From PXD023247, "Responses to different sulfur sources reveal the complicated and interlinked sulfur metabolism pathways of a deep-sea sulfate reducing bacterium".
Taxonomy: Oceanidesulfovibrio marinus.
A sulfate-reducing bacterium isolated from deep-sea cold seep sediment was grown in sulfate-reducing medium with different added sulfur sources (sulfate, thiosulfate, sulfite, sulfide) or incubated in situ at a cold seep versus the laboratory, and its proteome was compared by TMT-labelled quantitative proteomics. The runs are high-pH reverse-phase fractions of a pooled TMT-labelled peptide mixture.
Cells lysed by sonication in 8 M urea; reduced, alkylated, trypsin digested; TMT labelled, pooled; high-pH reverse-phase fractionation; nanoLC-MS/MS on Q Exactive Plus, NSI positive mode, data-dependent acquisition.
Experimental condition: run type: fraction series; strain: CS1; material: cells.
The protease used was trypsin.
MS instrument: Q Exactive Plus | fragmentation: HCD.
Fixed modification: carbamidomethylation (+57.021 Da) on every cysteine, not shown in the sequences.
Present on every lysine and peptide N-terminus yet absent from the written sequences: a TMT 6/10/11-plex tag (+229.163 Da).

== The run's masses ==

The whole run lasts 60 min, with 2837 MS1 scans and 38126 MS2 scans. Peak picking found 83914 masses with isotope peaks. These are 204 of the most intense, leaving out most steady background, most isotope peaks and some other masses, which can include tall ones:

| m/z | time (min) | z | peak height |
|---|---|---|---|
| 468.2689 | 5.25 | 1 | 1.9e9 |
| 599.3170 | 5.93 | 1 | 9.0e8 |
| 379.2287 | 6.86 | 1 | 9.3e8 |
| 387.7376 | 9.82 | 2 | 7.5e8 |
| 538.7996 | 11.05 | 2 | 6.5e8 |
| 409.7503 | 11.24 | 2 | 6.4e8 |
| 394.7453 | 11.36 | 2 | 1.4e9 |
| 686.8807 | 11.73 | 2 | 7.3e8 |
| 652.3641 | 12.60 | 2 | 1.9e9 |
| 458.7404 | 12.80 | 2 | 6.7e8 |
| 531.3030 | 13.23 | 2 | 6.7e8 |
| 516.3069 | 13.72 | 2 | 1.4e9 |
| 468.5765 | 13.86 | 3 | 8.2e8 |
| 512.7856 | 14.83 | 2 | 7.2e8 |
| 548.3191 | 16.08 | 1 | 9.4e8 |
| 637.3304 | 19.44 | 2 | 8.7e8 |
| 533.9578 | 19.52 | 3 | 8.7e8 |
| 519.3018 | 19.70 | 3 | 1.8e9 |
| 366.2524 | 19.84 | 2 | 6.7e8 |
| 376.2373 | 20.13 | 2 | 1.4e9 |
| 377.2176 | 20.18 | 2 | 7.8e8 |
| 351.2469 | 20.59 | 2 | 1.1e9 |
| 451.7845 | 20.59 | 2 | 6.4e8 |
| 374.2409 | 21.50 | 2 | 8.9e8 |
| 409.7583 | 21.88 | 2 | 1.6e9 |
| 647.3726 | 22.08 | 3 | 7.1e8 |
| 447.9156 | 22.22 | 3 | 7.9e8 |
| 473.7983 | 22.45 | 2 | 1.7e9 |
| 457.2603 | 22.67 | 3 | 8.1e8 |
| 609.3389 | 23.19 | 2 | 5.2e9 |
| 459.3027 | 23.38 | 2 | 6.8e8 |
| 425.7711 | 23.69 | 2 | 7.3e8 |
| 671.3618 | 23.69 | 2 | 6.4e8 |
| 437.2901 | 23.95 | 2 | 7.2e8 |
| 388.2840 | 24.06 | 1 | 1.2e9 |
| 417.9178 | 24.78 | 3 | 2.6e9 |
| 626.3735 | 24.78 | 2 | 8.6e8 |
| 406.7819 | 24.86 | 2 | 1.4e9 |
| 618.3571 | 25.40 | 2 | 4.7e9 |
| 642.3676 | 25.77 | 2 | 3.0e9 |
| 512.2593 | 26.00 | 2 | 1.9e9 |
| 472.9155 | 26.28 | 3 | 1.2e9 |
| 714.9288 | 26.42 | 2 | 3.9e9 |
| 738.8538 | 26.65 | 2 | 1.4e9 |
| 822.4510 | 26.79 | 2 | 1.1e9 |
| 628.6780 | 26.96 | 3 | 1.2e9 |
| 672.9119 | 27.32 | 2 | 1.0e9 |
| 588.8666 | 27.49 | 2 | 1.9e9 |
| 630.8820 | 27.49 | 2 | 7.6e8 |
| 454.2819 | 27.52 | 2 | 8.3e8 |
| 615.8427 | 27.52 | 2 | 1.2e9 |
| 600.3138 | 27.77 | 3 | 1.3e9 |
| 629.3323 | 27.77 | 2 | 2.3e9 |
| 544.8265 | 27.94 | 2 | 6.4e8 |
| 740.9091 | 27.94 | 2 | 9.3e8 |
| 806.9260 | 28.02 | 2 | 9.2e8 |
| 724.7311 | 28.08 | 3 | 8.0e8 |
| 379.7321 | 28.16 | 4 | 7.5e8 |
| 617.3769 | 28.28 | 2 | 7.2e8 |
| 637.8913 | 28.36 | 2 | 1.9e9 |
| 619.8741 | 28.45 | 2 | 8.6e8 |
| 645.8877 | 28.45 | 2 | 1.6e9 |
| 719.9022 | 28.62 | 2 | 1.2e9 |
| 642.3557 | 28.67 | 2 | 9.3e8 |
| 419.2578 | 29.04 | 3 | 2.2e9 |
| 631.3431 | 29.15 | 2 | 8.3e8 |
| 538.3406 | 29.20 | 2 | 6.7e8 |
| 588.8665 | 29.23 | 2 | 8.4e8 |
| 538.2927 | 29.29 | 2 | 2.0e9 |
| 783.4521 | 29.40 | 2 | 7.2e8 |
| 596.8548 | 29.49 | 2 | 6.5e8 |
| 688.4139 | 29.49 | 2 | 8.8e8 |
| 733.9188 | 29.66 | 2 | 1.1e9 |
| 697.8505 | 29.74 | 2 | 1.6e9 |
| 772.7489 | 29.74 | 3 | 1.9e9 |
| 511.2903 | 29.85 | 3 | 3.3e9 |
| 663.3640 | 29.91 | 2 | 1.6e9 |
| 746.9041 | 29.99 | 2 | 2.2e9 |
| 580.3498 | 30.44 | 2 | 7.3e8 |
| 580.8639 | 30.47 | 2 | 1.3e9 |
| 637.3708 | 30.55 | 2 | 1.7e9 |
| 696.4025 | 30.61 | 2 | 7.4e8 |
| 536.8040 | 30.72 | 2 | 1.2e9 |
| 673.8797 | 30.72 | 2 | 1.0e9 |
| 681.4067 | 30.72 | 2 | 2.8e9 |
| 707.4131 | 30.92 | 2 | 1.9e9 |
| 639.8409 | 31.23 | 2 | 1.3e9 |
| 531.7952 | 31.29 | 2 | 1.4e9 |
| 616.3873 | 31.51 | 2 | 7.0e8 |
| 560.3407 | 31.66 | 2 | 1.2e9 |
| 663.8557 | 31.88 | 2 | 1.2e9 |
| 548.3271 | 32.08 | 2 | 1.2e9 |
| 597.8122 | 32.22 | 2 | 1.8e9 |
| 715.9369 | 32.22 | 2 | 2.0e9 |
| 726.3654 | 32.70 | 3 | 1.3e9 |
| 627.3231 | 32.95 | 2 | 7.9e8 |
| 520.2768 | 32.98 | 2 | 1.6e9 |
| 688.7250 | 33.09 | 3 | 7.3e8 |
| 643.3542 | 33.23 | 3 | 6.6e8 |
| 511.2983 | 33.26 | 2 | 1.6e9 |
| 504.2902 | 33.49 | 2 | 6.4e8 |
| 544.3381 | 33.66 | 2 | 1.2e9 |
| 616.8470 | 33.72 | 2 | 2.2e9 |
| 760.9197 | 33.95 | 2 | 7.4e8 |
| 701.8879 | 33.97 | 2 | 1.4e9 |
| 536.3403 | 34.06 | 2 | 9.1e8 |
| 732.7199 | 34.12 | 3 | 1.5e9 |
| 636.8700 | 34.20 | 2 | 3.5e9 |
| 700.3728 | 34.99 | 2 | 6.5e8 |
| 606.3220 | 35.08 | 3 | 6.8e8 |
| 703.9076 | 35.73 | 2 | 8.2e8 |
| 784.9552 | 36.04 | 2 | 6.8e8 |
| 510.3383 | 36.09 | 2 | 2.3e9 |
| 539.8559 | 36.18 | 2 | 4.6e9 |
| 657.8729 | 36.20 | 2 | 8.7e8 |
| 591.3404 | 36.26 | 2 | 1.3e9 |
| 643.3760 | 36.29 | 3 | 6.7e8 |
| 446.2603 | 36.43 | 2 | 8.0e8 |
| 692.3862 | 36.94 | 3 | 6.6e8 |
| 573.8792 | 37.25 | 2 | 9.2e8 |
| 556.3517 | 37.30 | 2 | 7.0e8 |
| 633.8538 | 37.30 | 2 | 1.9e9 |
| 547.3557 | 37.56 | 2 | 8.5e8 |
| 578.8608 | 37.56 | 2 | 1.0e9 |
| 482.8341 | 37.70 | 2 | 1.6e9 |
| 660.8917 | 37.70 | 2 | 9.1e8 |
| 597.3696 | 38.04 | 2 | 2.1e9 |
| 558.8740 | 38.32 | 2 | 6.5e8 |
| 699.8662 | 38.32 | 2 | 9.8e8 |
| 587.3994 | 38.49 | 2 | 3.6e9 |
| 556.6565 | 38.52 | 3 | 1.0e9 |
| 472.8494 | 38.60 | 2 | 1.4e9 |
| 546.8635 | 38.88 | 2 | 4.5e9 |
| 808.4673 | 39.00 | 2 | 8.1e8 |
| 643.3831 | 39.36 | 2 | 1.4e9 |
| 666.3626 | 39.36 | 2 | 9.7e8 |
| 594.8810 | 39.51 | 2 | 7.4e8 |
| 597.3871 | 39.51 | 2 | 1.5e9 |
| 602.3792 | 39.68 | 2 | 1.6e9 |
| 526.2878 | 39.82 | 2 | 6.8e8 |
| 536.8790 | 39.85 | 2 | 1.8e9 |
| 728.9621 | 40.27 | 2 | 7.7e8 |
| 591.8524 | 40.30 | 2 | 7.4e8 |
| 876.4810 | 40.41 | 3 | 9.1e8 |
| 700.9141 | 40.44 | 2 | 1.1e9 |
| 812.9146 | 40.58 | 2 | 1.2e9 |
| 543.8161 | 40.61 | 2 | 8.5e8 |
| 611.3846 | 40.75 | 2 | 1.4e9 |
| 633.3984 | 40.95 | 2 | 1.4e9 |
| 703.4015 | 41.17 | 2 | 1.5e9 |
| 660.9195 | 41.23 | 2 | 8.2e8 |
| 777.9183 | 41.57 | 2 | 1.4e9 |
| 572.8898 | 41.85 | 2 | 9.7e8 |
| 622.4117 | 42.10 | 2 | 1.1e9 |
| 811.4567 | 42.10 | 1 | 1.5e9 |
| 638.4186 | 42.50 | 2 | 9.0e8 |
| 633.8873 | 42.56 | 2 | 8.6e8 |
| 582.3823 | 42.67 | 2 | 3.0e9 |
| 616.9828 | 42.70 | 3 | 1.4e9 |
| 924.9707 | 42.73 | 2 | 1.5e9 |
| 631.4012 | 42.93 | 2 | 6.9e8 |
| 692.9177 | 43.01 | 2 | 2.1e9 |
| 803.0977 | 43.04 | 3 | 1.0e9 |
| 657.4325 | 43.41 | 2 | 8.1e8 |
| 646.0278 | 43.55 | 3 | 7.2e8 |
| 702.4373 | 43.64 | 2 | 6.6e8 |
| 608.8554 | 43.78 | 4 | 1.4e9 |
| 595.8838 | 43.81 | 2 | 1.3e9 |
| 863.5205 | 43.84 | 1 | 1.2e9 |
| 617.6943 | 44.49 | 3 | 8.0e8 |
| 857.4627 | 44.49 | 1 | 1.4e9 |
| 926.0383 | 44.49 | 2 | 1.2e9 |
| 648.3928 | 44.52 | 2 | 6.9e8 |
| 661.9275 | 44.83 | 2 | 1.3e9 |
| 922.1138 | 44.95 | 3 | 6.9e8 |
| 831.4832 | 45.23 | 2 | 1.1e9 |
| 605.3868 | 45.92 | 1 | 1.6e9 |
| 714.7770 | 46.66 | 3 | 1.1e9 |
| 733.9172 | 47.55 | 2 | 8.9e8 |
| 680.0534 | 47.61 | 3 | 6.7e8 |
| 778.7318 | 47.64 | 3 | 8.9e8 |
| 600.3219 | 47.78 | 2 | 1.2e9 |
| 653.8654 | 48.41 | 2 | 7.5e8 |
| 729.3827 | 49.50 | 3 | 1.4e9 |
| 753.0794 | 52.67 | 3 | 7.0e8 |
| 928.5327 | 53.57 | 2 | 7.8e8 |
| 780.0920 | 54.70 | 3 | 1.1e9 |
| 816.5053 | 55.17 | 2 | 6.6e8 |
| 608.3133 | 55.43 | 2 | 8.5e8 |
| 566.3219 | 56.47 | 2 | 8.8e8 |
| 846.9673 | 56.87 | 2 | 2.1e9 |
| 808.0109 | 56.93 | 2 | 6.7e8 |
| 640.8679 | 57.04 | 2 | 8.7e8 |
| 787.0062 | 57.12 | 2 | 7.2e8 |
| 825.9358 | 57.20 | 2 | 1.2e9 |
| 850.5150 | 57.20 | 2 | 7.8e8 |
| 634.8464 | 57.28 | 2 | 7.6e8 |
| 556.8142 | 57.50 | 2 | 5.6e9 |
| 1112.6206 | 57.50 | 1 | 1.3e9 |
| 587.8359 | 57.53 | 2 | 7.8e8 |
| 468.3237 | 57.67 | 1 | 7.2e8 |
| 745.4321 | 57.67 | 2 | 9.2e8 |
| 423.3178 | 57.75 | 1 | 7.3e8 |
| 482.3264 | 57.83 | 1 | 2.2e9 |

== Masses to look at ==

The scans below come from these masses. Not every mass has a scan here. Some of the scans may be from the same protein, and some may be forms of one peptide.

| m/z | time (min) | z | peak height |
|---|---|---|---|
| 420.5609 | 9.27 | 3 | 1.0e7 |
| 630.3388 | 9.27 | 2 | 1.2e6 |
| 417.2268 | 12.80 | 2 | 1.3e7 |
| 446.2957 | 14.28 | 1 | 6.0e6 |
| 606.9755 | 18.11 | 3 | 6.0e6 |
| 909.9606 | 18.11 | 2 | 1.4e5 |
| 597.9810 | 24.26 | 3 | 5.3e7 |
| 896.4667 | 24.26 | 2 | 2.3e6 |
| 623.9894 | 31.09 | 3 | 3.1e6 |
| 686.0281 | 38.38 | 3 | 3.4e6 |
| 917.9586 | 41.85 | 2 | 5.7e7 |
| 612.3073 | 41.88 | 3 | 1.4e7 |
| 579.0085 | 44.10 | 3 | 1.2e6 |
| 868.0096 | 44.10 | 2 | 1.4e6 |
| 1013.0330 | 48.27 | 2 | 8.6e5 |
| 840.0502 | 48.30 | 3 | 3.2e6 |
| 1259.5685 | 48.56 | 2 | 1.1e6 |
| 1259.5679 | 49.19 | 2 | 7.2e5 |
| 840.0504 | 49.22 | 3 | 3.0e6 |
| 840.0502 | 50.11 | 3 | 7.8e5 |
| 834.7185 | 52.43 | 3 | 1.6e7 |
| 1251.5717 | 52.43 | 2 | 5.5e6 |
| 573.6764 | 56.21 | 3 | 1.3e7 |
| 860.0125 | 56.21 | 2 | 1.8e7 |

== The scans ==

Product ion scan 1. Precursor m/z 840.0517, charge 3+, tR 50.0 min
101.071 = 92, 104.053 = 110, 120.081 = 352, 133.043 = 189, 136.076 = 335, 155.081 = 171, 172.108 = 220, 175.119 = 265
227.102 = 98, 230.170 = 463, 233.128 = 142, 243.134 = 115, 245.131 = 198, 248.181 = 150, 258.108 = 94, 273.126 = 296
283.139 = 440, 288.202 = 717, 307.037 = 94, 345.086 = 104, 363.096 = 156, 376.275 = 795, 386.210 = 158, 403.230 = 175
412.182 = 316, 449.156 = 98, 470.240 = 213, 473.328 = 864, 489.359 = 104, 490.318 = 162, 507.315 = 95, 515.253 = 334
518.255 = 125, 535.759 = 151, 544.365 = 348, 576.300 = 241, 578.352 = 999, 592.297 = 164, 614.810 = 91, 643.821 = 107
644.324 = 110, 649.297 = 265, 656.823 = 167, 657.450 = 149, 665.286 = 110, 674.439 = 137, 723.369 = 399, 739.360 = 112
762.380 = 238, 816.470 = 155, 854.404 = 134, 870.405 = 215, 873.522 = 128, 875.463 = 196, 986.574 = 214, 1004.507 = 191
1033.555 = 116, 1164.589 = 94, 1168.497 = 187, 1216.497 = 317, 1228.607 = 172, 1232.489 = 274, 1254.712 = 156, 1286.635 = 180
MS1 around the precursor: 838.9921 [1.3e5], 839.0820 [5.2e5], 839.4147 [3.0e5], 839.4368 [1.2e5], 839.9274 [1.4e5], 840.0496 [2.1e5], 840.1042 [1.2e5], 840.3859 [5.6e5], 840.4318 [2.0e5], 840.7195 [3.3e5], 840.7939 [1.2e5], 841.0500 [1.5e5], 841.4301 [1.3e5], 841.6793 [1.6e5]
Ions assigned: y1 (175.119); y2 (288.202); y3 (403.230); y4 (518.255); y5 (649.297); y6 (762.380); y7 (875.463); y8 (1004.507); y11 (1286.635); y11 2+ (643.821); b3 (576.300); b4 (723.369); b5 (870.405); b8 (1232.489); b8-CH4SO (1168.497); int(PGQ) (283.139); int(CSD-H2O) (345.086); int(CSD) (363.096); int(PGQE) (412.182); Imm-Q (101.071); Imm-M (104.053); Imm-F (120.081); Imm-C(cam) (133.043); whole tag (230.170); y11 2+ iso1 (644.324)
Ranked matches:
* TNMFM(ox)CSDPGQELIMDDLR (85%)
* TNM(ox)FMCSDPGQELIMDDLR (10%)
The fragments leave the site open.

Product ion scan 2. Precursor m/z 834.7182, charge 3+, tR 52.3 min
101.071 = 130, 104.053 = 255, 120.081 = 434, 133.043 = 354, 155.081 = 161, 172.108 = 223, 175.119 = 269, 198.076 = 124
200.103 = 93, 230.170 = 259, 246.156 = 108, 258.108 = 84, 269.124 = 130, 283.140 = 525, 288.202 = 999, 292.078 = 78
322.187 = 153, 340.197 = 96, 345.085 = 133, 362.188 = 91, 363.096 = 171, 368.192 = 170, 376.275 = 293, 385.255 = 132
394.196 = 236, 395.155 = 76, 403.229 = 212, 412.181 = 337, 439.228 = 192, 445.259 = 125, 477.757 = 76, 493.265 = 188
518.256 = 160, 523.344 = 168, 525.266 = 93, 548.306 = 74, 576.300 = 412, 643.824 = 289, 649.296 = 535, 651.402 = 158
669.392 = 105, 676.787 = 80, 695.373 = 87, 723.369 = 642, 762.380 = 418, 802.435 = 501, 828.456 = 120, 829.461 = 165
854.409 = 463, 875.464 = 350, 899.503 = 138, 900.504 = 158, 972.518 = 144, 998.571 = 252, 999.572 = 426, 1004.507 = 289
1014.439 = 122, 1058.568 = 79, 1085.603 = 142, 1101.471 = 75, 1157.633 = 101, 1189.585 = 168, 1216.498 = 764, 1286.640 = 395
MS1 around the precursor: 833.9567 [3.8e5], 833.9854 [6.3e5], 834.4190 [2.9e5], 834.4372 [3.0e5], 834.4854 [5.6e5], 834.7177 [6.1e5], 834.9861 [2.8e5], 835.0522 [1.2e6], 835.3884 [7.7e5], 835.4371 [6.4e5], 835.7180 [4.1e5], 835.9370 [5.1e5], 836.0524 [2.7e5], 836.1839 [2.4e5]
Relative to scan 1, the neutral mass is about 16.00 Da lighter. Recurring here: that scan's y3, y4, y5, y6, y7, y8, y11 and y11 2+. Moved by the same mass: that scan's b5 to 854.409, b8 to 1216.498.
Ions assigned: y1 (175.119); y2 (288.202); y3 (403.229); y4 (518.256); y5 (649.296); y6 (762.380); y7 (875.464); y8 (1004.507); y10 (1189.585); y11 (1286.640); y11 2+ (643.824); b2 (445.259); b3 (576.300); b4 (723.369); b5 (854.409); b6 (1014.439); b7 (1101.471); b8 (1216.498); a3 (548.306); a4 (695.373); int(PG) (155.081); int(QE) (258.108); int(PGQ) (283.140); int(MC) (292.078); int(CSD-H2O) (345.085); int(CSD) (363.096); int(PGQE) (412.181); int(PGQEL) (525.266); Imm-Q (101.071); Imm-M (104.053); Imm-F (120.081); Imm-C(cam) (133.043); whole tag (230.170)
Ranked matches:
* TNMFMCSDPGQELIMDDLR (99%)

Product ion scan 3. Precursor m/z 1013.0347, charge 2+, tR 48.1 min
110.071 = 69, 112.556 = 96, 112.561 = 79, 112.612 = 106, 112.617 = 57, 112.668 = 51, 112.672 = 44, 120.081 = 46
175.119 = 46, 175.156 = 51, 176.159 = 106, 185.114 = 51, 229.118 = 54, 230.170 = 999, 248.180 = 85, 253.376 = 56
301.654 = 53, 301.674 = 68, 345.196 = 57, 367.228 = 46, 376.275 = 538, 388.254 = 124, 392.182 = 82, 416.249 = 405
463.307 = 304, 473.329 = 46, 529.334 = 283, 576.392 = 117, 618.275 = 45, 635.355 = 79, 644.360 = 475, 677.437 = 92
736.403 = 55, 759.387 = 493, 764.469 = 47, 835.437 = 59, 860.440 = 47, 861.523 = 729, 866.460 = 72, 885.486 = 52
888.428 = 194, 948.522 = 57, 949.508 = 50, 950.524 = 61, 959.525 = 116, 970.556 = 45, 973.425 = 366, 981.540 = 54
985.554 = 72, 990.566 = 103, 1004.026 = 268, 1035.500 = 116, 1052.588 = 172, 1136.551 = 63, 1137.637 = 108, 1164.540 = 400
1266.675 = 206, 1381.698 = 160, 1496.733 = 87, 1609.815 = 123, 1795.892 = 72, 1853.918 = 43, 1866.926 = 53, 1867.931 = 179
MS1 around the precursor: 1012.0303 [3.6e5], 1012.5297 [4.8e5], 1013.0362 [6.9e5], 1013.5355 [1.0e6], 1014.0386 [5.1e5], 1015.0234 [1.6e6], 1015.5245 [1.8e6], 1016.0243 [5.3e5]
Ions assigned: y1 (376.275); y2 (463.307); y3 (576.392); y4 (677.437); y5 (764.469); y6 (861.523); y7 (990.566); y8 (1137.637); y9 (1266.675); y10 (1381.698); y11 (1496.733); y12 (1609.815); b1 (416.249); b2 (529.334); b3 (644.360); b4 (759.387); b5 (888.428); b6 (1035.500); b7 (1164.540); a1 (388.254); a5 (860.440); a7 (1136.551); p-H2O 2+ (1004.026); int(ID) (229.118); Imm-F (120.081); whole tag (230.170)
Ranked matches:
* WIDDEFQ(deam)PSTLSK (99%)

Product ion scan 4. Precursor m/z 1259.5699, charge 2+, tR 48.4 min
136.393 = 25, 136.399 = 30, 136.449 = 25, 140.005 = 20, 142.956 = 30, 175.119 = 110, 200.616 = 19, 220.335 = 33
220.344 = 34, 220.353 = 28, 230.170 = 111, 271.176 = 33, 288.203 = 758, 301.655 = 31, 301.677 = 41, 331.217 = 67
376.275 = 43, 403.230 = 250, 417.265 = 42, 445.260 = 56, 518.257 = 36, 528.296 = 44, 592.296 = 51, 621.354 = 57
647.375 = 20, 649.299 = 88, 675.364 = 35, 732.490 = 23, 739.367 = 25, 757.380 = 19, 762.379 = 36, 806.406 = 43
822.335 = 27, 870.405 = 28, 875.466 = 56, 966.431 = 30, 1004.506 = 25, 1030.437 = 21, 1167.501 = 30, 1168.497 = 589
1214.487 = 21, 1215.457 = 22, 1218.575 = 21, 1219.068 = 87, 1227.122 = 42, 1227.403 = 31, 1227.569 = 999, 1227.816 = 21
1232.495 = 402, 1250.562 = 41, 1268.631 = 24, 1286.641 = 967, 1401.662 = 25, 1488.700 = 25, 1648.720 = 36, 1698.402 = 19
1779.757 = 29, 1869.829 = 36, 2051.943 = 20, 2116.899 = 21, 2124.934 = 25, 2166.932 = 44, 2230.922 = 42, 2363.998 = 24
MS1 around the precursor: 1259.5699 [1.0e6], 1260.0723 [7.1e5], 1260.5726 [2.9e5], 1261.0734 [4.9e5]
Same neutral mass as scan 1, at another charge, but 2 min earlier. A modification may sit on another residue here, which would move the fragments between the two sites. Recurring here: that scan's y2, y3, y4, y5, y6, y7, y8 and y11.
Ions assigned: y1 (175.119); y2 (288.203); y3 (403.230); y4 (518.257); y5 (649.299); y6 (762.379); y7 (875.466); y8 (1004.506); y11 (1286.641); y12 (1401.662); y13 (1488.700); y14 (1648.720); y15 (1779.757); b1 (331.217); b2 (445.260); b3 (592.296); b4 (739.367); b5 (870.405); b6 (1030.437); b8 (1232.495); b14 (1869.829); b17 (2230.922); y2-NH3 (271.176); y11-H2O (1268.631); b3-CH4SO (528.296); b4-CH4SO (675.364); b5-CH4SO (806.406); b6-CH4SO (966.431); b8-CH4SO (1168.497); b8-H2O (1214.487); b8-NH3 (1215.457); b17-CH4SO (2166.932); a2 (417.265); p-CH4SO 2+ (1227.569); p-H2O 2+ (1250.562); whole tag (230.170)
Ranked matches:
* TNM(ox)FMCSDPGQELIMDDLR (99%)

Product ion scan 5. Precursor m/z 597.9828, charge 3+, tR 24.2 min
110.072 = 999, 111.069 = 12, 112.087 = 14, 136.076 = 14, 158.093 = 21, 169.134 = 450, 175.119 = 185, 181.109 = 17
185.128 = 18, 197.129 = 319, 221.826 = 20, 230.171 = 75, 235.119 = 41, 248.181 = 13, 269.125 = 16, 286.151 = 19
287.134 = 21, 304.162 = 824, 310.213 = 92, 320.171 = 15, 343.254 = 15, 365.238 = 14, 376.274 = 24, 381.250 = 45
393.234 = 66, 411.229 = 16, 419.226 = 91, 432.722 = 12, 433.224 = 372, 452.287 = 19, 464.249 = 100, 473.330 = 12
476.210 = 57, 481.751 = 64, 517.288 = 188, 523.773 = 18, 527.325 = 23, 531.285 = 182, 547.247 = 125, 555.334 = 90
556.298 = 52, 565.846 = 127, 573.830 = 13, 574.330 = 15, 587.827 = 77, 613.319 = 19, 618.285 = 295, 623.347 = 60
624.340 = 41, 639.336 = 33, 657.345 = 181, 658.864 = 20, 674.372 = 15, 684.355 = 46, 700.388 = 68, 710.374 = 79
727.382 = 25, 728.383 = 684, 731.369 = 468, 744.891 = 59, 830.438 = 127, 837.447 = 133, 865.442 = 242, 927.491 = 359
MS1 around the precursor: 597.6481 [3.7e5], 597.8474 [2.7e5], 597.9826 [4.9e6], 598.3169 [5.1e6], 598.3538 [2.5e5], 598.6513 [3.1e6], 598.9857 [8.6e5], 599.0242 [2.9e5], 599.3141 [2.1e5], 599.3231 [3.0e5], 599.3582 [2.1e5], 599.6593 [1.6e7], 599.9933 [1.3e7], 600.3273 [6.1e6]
Ions assigned: y1 (175.119); y2 (304.162); y4 (476.210); y5 (547.247); y6 (618.285); y7 (731.369); y8 (830.438); y9 (927.491); y9 2+ (464.249); b1 (393.234); b2 (556.298); b3 (657.345); b4 (728.383); b5 (865.442); b5 2+ (433.224); b6 2+ (481.751); b7 2+ (531.285); b8 2+ (587.827); b9 2+ (623.347); b10 2+ (658.864); b12 2+ (744.891); y1-NH3 (158.093); y2-H2O (286.151); y2-NH3 (287.134); y10-H2O 2+ (523.773); b3-H2O (639.336); b4-H2O (710.374); a1 (365.238); a4 (700.388); a5 (837.447); int(PV-CO) (169.134); int(LA) (185.128); int(PV) (197.129); int(HP) (235.119); int(PVL) (310.213); int(PVLA) (381.250); int(PVLAA) (452.287); Imm-H (110.072); Imm-R-NH3 (112.087); Imm-Y (136.076); whole tag (230.171)
Ranked matches:
* YYTAHPVLAAGDER (99%)

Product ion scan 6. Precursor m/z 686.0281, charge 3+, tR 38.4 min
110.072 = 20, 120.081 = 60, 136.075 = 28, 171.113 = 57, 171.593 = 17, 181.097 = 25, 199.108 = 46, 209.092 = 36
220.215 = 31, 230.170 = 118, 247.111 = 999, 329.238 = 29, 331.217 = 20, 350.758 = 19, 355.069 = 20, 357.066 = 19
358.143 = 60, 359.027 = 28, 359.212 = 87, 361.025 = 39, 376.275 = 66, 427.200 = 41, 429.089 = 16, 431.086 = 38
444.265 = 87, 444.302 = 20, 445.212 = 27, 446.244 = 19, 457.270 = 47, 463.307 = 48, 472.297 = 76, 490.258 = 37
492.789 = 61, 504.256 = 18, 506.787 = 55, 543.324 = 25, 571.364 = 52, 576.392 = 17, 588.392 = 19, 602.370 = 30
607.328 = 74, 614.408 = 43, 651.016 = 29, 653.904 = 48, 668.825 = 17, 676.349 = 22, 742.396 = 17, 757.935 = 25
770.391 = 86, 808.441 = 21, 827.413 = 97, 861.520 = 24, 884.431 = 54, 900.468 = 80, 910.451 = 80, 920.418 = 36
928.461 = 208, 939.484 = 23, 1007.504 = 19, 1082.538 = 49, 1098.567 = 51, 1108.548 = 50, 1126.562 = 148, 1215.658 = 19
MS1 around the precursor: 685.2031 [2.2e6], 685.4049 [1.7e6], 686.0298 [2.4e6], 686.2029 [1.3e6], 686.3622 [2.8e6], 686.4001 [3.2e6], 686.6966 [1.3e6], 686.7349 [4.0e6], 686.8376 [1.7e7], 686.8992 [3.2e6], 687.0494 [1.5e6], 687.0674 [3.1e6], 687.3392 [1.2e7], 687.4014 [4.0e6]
Ions assigned: y1 (376.275); y2 (463.307); y3 (576.392); y6 (861.520); b3 (676.349); b5 (920.418); Imm-F (120.081); whole tag (230.170)
Ranked matches:
* W(diox)IDDEFQPSTLSK (40%)

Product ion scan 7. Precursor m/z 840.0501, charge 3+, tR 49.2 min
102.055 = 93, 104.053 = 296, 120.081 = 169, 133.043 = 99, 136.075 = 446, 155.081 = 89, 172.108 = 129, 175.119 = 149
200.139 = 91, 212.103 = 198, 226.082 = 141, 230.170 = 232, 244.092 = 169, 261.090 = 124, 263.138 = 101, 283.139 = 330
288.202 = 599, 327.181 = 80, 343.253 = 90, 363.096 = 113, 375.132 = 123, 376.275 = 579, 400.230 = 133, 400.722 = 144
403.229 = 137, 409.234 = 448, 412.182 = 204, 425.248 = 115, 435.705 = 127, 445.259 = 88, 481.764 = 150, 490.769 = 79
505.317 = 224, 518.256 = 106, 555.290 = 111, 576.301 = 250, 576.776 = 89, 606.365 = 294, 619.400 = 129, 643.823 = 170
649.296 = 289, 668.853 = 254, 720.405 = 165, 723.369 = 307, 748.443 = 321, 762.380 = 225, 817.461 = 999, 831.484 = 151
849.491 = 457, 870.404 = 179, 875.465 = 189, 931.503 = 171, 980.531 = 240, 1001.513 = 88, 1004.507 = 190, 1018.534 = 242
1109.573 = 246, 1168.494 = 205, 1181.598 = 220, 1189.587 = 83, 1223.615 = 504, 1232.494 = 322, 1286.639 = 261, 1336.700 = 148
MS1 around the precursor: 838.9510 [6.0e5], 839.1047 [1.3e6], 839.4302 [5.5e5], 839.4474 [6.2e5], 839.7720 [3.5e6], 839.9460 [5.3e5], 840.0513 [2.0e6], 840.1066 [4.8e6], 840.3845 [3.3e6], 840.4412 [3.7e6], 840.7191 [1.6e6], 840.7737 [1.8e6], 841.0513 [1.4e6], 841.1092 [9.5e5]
The same neutral mass as scan 4, at another charge. A modification may sit on another residue here, which would move the fragments between the two sites. Shared peaks include that scan's y2, y3, y4, y5, y6, y7, y8 and y11.
Ions assigned: y1 (175.119); y2 (288.202); y3 (403.229); y4 (518.256); y5 (649.296); y6 (762.380); y7 (875.465); y8 (1004.507); y10 (1189.587); y11 (1286.639); y11 2+ (643.823); b2 (445.259); b3 (576.301); b4 (723.369); b5 (870.404); b8 (1232.494); b8-CH4SO (1168.494); int(PGQ) (283.139); int(CSD) (363.096); int(PGQE) (412.182); Imm-E (102.055); Imm-M (104.053); Imm-F (120.081); Imm-C(cam) (133.043); whole tag (230.170)
Ranked matches:
* TNMFM(ox)CSDPGQELIMDDLR (99%)
Probably co-isolated: LYLETMENIYSNPNTEK/3 at m/z 839.77, with y1 (376.275); y2 (505.317); y3 (606.365); b3 (619.400); y4 (720.405); b4 (748.443); y5 (817.461); b5 (849.491); y6 (931.503); b6 (980.531); y7 (1018.534); b7 (1109.573); y8 (1181.598); b8 (1223.615); b9 (1336.700)

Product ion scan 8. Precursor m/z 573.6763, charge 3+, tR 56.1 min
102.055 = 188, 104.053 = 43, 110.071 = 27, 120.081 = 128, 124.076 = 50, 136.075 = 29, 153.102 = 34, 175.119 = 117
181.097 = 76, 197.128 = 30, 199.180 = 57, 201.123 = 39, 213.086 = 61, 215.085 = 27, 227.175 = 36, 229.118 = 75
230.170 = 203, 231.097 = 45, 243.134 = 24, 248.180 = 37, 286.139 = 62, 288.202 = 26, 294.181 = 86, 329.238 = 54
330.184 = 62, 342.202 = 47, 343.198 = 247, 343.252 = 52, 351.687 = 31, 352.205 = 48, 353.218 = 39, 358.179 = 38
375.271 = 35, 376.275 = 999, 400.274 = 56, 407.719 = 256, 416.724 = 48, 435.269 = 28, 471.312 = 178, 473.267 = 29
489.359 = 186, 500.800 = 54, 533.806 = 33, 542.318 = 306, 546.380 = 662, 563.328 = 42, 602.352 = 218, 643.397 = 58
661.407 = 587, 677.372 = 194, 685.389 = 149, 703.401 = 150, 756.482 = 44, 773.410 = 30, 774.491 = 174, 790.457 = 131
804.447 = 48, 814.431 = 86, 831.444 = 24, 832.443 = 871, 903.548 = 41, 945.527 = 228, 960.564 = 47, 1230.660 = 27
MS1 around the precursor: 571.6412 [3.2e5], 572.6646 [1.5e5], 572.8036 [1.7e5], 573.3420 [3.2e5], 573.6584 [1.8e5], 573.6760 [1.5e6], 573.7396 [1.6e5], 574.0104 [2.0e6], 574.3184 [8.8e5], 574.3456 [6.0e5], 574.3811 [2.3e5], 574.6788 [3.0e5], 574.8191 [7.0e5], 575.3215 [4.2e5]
Ions assigned: y1 (376.275); y2 (489.359); y3 (546.380); y4 (661.407); y5 (774.491); b1 (329.238); b2 (400.274); b3 (471.312); b4 (602.352); b5 (703.401); b6 (832.443); b7 (945.527); b10 (1230.660); y4-H2O (643.397); b5-H2O (685.389); b6-H2O (814.431); a6 (804.447); int(IL-CO) (199.180); int(LN(deam)-CO) (201.123); int(TE-H2O) (213.086); int(IL) (227.175); int(LN(deam)) (229.118); int(TE) (231.097); int(EI) (243.134); int(LN(deam)G) (286.139); int(ILN(deam)) (342.202); Imm-E (102.055); Imm-M (104.053); whole tag (230.170)
Ranked matches:
* VAAMTEILN(deam)GIK (99%)

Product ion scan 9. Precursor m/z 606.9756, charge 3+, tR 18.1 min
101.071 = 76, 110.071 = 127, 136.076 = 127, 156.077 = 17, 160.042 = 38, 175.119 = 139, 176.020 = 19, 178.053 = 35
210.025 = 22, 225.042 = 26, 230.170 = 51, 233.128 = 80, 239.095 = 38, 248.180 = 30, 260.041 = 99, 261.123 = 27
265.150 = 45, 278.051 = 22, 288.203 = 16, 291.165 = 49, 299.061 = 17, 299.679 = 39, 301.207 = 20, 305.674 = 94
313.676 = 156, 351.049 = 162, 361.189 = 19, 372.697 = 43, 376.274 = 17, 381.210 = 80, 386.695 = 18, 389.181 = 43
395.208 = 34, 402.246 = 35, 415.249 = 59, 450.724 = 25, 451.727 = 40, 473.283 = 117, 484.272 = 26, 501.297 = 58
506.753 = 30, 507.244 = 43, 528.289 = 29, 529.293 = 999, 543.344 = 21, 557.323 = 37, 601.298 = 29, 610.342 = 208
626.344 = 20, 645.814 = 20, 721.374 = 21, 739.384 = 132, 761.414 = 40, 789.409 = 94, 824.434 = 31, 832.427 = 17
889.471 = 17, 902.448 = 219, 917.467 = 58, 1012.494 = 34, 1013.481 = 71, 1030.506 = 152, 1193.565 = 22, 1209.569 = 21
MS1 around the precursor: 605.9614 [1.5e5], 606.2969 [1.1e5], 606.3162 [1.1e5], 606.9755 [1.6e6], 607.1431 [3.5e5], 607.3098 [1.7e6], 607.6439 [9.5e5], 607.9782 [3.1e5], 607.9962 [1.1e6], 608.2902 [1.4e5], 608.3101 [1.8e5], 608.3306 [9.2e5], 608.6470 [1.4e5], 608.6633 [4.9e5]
Ions assigned: y1 (175.119); y2 (288.203); y3 (402.246); y4 (473.283); y5 (610.342); y5 2+ (305.674); y6 (739.384); y7 (902.448); y7 2+ (451.727); y8 (1030.506); y9 (1193.565); y10 2+ (645.814); b1 (301.207); b3 (415.249); b4 (529.293); b5 (626.344); b6 (789.409); b7 (917.467); b9 (1209.569); y6-H2O (721.374); y6-H2O 2+ (361.189); y8-H2O (1012.494); y8-NH3 (1013.481); y8-H2O 2+ (506.753); y8-NH3 2+ (507.244); a4 (501.297); a6 (761.414); a7 (889.471); p-NH3 3+ (601.298); int(PY-CO) (233.128); int(PY) (261.123); int(PYQ) (389.181); Imm-Q (101.071); Imm-H (110.071); Imm-Y (136.076); whole tag (230.170)
Ranked matches:
* AGGNPYQYEHANIR (99%)

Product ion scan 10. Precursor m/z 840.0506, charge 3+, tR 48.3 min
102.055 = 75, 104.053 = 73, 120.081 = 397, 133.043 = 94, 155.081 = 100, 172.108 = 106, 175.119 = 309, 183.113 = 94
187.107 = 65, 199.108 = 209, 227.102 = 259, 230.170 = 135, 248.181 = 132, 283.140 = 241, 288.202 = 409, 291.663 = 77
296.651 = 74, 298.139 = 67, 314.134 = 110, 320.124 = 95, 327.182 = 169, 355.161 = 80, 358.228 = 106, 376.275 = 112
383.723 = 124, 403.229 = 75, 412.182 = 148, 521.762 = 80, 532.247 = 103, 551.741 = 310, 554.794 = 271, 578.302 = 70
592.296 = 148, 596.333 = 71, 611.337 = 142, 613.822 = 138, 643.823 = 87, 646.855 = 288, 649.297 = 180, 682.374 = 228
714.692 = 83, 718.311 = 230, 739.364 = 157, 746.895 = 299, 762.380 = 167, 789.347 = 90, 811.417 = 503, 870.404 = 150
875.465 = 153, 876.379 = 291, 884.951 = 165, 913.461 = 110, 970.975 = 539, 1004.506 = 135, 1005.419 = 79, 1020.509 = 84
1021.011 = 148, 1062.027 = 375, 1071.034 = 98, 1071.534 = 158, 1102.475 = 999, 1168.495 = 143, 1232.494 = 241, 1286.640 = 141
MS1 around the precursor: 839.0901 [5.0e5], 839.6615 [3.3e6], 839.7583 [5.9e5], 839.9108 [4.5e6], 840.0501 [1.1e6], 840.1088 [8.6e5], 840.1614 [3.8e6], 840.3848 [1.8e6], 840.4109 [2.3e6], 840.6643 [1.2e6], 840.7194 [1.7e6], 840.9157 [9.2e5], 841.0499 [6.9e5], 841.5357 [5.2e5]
The same precursor as scan 7. A modification may sit on another residue here, which would move the fragments between the two sites. The peaks in common include scan 7's y2, y3, y5, y6, y7, y8, y11 and y11 2+.
Ions assigned: y1 (175.119); y2 (288.202); y3 (403.229); y5 (649.297); y6 (762.380); y7 (875.465); y8 (1004.506); y11 (1286.640); y11 2+ (643.823); b3 (592.296); b4 (739.364); b5 (870.404); b8 (1232.494); b8-CH4SO (1168.495); int(PGQ) (283.140); int(PGQE) (412.182); Imm-E (102.055); Imm-M (104.053); Imm-F (120.081); Imm-C(cam) (133.043); whole tag (230.170)
Ranked matches:
* TNM(ox)FMCSDPGQELIMDDLR (99%)

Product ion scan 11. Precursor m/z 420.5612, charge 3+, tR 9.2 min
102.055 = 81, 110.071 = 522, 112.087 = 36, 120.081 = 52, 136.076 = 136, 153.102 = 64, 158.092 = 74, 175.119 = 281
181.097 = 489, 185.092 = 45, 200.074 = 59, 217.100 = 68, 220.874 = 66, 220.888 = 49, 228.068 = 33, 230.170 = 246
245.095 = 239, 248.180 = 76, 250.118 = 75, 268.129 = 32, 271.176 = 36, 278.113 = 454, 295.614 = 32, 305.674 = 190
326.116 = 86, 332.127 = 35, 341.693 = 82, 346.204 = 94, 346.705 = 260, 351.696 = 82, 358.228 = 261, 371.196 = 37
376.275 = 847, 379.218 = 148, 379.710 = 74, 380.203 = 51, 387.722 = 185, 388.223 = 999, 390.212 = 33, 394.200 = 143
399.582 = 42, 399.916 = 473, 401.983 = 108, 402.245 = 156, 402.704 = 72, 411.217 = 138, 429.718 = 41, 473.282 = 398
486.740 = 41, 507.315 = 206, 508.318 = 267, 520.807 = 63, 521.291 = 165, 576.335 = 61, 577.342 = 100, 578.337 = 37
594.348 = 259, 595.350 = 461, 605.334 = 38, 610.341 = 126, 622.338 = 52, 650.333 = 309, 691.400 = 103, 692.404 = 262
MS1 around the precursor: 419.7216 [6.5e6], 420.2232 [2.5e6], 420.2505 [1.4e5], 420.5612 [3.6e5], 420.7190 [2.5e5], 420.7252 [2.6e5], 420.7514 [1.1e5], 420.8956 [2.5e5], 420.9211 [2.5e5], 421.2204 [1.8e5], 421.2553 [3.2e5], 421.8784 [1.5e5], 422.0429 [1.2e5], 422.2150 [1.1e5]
Relative to scan 9, this peptide measures about 559.24 Da lighter. Shared peaks include scan 9's y1, y3, y4, y5 and y5 2+. Moved by the same mass: scan 9's b7 to 358.228 (b1 here), b9 to 650.333 (b3 here).
Ions assigned: y1 (175.119); y3 (402.245); y4 (473.282); y5 (610.341); y5 2+ (305.674); b1 (358.228); b2 (521.291); b3 (650.333); b4 2+ (394.200); b5 2+ (429.718); b6 2+ (486.740); y1-NH3 (158.092); y2-NH3 (271.176); a3 (622.338); Imm-E (102.055); Imm-H (110.071); Imm-R-NH3 (112.087); Imm-Y (136.076); whole tag (230.170)
Ranked matches:
* QYEHANIR (99%)

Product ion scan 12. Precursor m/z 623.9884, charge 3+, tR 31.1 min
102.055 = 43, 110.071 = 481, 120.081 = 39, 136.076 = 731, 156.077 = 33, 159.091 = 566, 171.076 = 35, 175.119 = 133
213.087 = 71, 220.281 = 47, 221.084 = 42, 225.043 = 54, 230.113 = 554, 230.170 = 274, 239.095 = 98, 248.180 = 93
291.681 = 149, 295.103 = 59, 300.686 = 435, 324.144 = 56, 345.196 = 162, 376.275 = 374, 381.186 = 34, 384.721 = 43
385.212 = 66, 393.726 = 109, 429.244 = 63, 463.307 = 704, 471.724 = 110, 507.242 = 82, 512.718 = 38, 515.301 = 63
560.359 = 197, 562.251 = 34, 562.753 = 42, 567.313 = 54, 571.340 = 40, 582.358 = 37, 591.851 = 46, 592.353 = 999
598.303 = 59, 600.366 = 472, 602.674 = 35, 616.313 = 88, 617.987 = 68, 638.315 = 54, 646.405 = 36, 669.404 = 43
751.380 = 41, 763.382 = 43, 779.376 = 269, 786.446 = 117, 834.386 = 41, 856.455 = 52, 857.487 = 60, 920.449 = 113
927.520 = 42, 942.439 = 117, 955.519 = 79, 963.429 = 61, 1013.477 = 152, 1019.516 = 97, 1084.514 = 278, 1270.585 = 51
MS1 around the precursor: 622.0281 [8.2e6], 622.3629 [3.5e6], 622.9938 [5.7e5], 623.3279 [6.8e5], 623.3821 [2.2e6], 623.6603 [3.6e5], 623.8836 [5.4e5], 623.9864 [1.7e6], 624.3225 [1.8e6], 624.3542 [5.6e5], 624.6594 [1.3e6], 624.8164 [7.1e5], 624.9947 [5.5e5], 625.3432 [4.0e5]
Ions assigned: y1 (376.275); y2 (463.307); y3 (600.366); y3 2+ (300.686); y4 (786.446); y4 2+ (393.726); y5 (857.487); y5 2+ (429.244); y11 2+ (763.382); b1 (345.196); b4 (616.313); b5 (779.376); b6 (942.439); b7 (1013.477); b8 (1084.514); b9 (1270.585); y3-H2O (582.358); y3-H2O 2+ (291.681); y4-H2O 2+ (384.721); y4-NH3 2+ (385.212); b4-H2O (598.303); a5 (751.380); p-H2O 3+ (617.987); int(WH) (324.144); Imm-H (110.071); Imm-Y (136.076); Imm-W (159.091); whole tag (230.170)
Ranked matches:
* DPSSYYAAWHSK (99%)

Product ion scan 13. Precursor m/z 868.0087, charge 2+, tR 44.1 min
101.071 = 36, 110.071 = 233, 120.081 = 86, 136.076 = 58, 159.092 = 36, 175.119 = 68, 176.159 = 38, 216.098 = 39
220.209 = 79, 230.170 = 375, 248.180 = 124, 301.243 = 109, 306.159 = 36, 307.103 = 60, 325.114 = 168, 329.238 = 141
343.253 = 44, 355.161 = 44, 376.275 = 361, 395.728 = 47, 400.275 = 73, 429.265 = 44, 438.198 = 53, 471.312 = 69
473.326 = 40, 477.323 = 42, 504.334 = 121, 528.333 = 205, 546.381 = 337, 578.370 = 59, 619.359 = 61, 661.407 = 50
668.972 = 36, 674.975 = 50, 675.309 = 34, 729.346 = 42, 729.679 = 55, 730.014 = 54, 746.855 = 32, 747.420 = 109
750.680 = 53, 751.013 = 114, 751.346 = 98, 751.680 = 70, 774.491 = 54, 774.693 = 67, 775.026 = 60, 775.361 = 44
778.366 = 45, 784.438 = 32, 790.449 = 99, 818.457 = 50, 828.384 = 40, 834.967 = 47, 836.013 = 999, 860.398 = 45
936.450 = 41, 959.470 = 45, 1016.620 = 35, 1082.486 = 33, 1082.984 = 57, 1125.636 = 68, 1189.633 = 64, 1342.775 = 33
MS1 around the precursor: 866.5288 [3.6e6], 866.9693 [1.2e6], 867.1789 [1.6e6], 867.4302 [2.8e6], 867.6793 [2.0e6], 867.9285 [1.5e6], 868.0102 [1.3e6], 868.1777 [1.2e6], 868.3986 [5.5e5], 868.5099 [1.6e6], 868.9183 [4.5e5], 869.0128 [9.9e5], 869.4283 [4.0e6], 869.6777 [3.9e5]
Relative to scan 8, the neutral mass is about 16.00 Da heavier. The peaks in common include scan 8's b1, b2, b3, y1, y3, y4 and y5.
Ions assigned: y1 (376.275); y3 (546.381); y4 (661.407); y5 (774.491); y7 (1016.620); b1 (329.238); b2 (400.275); b3 (471.312); b9 (1189.633); y11-CH4SO (1342.775); b6-CH4SO (784.438); b9-CH4SO (1125.636); a1 (301.243); p-CH4SO 2+ (836.013); whole tag (230.170)
Ranked matches:
* VAAM(ox)TEILN(deam)GIK (99%)

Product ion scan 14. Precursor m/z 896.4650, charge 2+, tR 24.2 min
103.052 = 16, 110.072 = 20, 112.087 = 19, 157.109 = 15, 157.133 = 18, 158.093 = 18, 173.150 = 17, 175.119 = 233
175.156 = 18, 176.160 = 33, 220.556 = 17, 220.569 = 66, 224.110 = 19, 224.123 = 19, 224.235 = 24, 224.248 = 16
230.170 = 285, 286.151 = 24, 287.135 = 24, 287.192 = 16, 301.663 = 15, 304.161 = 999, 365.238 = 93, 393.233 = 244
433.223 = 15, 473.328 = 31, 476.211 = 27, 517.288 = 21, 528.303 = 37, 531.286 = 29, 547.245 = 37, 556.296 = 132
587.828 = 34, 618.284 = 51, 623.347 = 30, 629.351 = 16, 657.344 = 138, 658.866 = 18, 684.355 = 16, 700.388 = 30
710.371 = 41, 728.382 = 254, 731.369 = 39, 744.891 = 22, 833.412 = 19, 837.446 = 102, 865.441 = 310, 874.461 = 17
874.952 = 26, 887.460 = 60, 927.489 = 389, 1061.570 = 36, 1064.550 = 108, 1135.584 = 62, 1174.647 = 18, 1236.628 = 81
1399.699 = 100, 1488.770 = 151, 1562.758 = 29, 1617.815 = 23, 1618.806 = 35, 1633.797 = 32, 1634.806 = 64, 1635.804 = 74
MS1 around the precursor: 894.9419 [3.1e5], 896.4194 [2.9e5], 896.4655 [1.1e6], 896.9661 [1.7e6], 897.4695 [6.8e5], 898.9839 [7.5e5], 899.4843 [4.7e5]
The same neutral mass as scan 5, in a different charge state and at about the same time. The peaks in common include that scan's b12 2+, y1, y2, y4, y5, y6, y7 and y9.
Ions assigned: y1 (175.119); y2 (304.161); y4 (476.211); y5 (547.245); y6 (618.284); y7 (731.369); y9 (927.489); y10 (1064.550); y11 (1135.584); y12 (1236.628); y13 (1399.699); b1 (393.233); b2 (556.296); b3 (657.344); b4 (728.382); b5 (865.441); b7 (1061.570); b7 2+ (531.286); b8 (1174.647); b8 2+ (587.828); b9 2+ (623.347); b10 2+ (658.866); b12 (1488.770); b12 2+ (744.891); b13 (1617.815); y1-H2O (157.109); y1-NH3 (158.093); y2-H2O (286.151); y2-NH3 (287.135); b4-H2O (710.371); a1 (365.238); a2 (528.303); a3 (629.351); a4 (700.388); a5 (837.446); p-H2O 2+ (887.460); Imm-H (110.072); Imm-R-NH3 (112.087); whole tag (230.170); b13 iso1 (1618.806)
Ranked matches:
* YYTAHPVLAAGDER (99%)

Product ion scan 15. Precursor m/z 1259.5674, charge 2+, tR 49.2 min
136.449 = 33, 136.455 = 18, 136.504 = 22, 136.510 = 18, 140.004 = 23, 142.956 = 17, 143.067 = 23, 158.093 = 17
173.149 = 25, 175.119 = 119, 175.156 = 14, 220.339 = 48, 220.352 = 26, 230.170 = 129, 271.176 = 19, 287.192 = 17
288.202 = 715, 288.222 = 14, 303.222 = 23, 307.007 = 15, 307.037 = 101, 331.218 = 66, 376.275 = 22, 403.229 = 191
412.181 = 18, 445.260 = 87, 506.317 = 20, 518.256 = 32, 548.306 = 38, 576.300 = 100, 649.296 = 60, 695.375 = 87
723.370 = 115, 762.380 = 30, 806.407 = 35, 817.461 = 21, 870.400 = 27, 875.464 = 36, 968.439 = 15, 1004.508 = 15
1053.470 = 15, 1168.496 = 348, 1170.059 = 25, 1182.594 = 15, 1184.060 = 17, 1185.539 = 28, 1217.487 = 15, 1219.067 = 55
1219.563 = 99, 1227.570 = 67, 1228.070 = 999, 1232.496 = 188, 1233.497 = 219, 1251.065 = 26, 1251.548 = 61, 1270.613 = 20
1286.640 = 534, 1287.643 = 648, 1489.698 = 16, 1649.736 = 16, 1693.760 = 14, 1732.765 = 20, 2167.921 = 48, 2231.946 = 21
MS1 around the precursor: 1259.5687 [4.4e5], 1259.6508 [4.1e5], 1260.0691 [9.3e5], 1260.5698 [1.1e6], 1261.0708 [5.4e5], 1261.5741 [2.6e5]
Same precursor as scan 4. A modification may sit on another residue here, which would move the fragments between the two sites. The peaks in common include scan 4's y2, y3, y4, y5, y6, y7, y8 and y11.
Ions assigned: y1 (175.119); y2 (288.202); y3 (403.229); y4 (518.256); y5 (649.296); y6 (762.380); y7 (875.464); y8 (1004.508); y11 (1286.640); b1 (331.218); b2 (445.260); b3 (576.300); b4 (723.370); b5 (870.400); b8 (1232.496); y1-NH3 (158.093); y2-NH3 (271.176); b5-CH4SO (806.407); b7-CH4SO (1053.470); b8-CH4SO (1168.496); a1 (303.222); a3 (548.306); a4 (695.375); p-CH4SO 2+ (1227.570); int(PGQE) (412.181); whole tag (230.170); b8 iso1 (1233.497); y11 iso1 (1287.643)
Ranked matches:
* TNMFM(ox)CSDPGQELIMDDLR (99%)

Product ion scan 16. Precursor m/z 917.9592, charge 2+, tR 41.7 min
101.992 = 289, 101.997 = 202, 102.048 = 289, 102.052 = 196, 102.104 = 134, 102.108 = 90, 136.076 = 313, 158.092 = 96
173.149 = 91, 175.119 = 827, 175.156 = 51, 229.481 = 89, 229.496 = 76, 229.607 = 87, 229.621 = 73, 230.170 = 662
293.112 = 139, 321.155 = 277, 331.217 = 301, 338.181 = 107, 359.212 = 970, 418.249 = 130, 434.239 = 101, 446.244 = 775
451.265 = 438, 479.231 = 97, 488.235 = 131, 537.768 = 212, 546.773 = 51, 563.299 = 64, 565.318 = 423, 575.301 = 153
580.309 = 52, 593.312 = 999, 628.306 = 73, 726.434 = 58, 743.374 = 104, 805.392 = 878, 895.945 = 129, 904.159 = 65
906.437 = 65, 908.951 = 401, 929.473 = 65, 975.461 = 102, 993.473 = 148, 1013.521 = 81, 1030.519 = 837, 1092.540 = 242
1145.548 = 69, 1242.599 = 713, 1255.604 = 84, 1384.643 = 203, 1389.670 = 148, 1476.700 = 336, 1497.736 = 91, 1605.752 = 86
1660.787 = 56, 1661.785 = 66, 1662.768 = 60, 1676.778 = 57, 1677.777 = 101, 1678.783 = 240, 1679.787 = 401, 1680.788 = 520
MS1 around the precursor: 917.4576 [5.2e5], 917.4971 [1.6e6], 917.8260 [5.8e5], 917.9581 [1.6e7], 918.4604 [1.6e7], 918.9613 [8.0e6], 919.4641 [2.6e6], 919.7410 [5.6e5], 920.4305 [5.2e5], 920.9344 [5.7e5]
Ions assigned: y1 (175.119); y2 (338.181); y3 (451.265); y4 (580.309); y5 (743.374); y7 (929.473); y8 (1030.519); y9 (1145.548); y10 (1242.599); y11 (1389.670); y12 (1476.700); b1 (359.212); b2 (446.244); b3 (593.312); b5 (805.392); b6 (906.437); b7 (993.473); b8 (1092.540); b9 (1255.604); b10 (1384.643); b11 (1497.736); b12 (1660.787); y1-NH3 (158.092); y2-NH3 (321.155); y3-NH3 (434.239); b3-H2O (575.301); b7-H2O (975.461); a1 (331.217); a2 (418.249); a3 (565.318); p-H2O 2+ (908.951); int(YE) (293.112); Imm-Y (136.076); whole tag (230.170); b12 iso1 (1661.785)
Ranked matches:
* ESFPDTSVYELYR (99%)

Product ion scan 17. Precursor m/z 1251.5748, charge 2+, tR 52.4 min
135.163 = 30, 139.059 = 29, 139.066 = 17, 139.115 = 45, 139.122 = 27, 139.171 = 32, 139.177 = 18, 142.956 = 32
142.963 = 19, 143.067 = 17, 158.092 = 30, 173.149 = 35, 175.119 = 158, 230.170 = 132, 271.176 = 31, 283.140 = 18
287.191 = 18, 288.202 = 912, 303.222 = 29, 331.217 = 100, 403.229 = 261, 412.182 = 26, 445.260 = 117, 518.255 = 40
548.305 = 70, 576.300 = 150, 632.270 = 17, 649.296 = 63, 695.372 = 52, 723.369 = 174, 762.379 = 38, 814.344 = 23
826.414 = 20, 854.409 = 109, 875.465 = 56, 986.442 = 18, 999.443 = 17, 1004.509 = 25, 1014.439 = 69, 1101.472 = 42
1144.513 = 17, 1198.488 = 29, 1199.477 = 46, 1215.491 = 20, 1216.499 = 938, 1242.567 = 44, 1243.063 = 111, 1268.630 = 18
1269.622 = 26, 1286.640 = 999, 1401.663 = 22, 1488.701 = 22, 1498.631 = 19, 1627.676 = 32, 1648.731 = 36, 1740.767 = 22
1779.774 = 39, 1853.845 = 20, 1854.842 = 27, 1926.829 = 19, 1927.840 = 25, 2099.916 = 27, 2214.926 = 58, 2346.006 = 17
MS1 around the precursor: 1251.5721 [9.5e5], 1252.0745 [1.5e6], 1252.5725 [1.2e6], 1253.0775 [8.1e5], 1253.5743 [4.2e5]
Same neutral mass as scan 2, in a different charge state and at about the same time. Shared peaks include that scan's y2, y3, y4, y5, y6, y7, y8 and y11.
Ions assigned: y1 (175.119); y2 (288.202); y3 (403.229); y4 (518.255); y5 (649.296); y6 (762.379); y7 (875.465); y8 (1004.509); y11 (1286.640); y12 (1401.663); y13 (1488.701); y14 (1648.731); y15 (1779.774); y16 (1926.829); b1 (331.217); b2 (445.260); b3 (576.300); b4 (723.369); b5 (854.409); b6 (1014.439); b7 (1101.472); b8 (1216.499); b11 (1498.631); b12 (1627.676); b13 (1740.767); b14 (1853.845); b16 (2099.916); b17 (2214.926); y1-NH3 (158.092); y2-NH3 (271.176); y5-NH3 (632.270); y11-H2O (1268.630); y11-NH3 (1269.622); b8-H2O (1198.488); b8-NH3 (1199.477); a1 (303.222); a3 (548.305); a4 (695.372); a5 (826.414); a6 (986.442); p-H2O 2+ (1242.567); p-NH3 2+ (1243.063); int(PGQ) (283.140); int(PGQE) (412.182); whole tag (230.170); b14 iso1 (1854.842); y16 iso1 (1927.840)
Ranked matches:
* TNMFMCSDPGQELIMDDLR (99%)

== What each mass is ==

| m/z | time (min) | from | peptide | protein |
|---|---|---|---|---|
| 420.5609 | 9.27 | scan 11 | QYEHANIR | CoB--CoM heterodisulfide reductase iron-sulfur subunit A family protein (A0ABX6NAY8) |
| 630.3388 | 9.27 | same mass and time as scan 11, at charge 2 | QYEHANIR | CoB--CoM heterodisulfide reductase iron-sulfur subunit A family protein (A0ABX6NAY8) |
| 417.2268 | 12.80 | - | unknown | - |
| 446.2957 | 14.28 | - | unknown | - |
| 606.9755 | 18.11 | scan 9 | AGGNPYQYEHANIR | CoB--CoM heterodisulfide reductase iron-sulfur subunit A family protein (A0ABX6NAY8) |
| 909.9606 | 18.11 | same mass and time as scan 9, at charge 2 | AGGNPYQYEHANIR | CoB--CoM heterodisulfide reductase iron-sulfur subunit A family protein (A0ABX6NAY8) |
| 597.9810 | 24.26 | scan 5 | YYTAHPVLAAGDER | argS |
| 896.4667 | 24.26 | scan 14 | YYTAHPVLAAGDER | argS |
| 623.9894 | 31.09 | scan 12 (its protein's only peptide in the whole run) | DPSSYYAAWHSK | Cytochrome C (A0A6P1ZF51) (rests on one peptide) |
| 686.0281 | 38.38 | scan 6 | W(diox)IDDEFQPSTLSK (only a guess) | Carbohydrate ABC transporter substrate-binding protein (A0A6P1ZCR0), if the peptide is right |
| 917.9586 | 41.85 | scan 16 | ESFPDTSVYELYR | CoB--CoM heterodisulfide reductase iron-sulfur subunit A family protein (A0ABX6NAY8) |
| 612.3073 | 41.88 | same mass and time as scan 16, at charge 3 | ESFPDTSVYELYR | CoB--CoM heterodisulfide reductase iron-sulfur subunit A family protein (A0ABX6NAY8) |
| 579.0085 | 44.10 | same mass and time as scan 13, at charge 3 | VAAM(ox)TEILN(deam)GIK | argS |
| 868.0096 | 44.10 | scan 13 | VAAM(ox)TEILN(deam)GIK | argS |
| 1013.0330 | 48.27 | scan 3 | WIDDEFQ(deam)PSTLSK | Carbohydrate ABC transporter substrate-binding protein (A0A6P1ZCR0) |
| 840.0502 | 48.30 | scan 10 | TNM(ox)FMCSDPGQELIMDDLR | CoB--CoM heterodisulfide reductase iron-sulfur subunit A family protein (A0ABX6NAY8) |
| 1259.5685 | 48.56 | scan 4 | TNM(ox)FMCSDPGQELIMDDLR | CoB--CoM heterodisulfide reductase iron-sulfur subunit A family protein (A0ABX6NAY8) |
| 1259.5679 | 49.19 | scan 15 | TNMFM(ox)CSDPGQELIMDDLR | CoB--CoM heterodisulfide reductase iron-sulfur subunit A family protein (A0ABX6NAY8) |
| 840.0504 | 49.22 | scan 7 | TNMFM(ox)CSDPGQELIMDDLR | CoB--CoM heterodisulfide reductase iron-sulfur subunit A family protein (A0ABX6NAY8) |
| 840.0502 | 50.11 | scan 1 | TNMFM(ox)CSDPGQELIMDDLR (site uncertain) | CoB--CoM heterodisulfide reductase iron-sulfur subunit A family protein (A0ABX6NAY8) |
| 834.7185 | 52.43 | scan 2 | TNMFMCSDPGQELIMDDLR | CoB--CoM heterodisulfide reductase iron-sulfur subunit A family protein (A0ABX6NAY8) |
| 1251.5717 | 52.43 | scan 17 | TNMFMCSDPGQELIMDDLR | CoB--CoM heterodisulfide reductase iron-sulfur subunit A family protein (A0ABX6NAY8) |
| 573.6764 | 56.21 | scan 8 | VAAMTEILN(deam)GIK | argS |
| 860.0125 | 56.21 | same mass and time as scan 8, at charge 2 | VAAMTEILN(deam)GIK | argS |

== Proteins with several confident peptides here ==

- Scans 1, 2, 4, 7, 9, 10, 11, 15, 16 and 17: 4 peptides of CoB--CoM heterodisulfide reductase iron-sulfur subunit A family protein (E8L03_01880, A0ABX6NAY8). These scans cover residues 64-82, 110-123 and 391-403 of its 655 residues.
- Scans 5, 8, 13 and 14: 2 peptides of Arginine--tRNA ligase (argS, A0ABX6NAA8). These scans cover residues 234-245 and 515-528 of its 559 residues.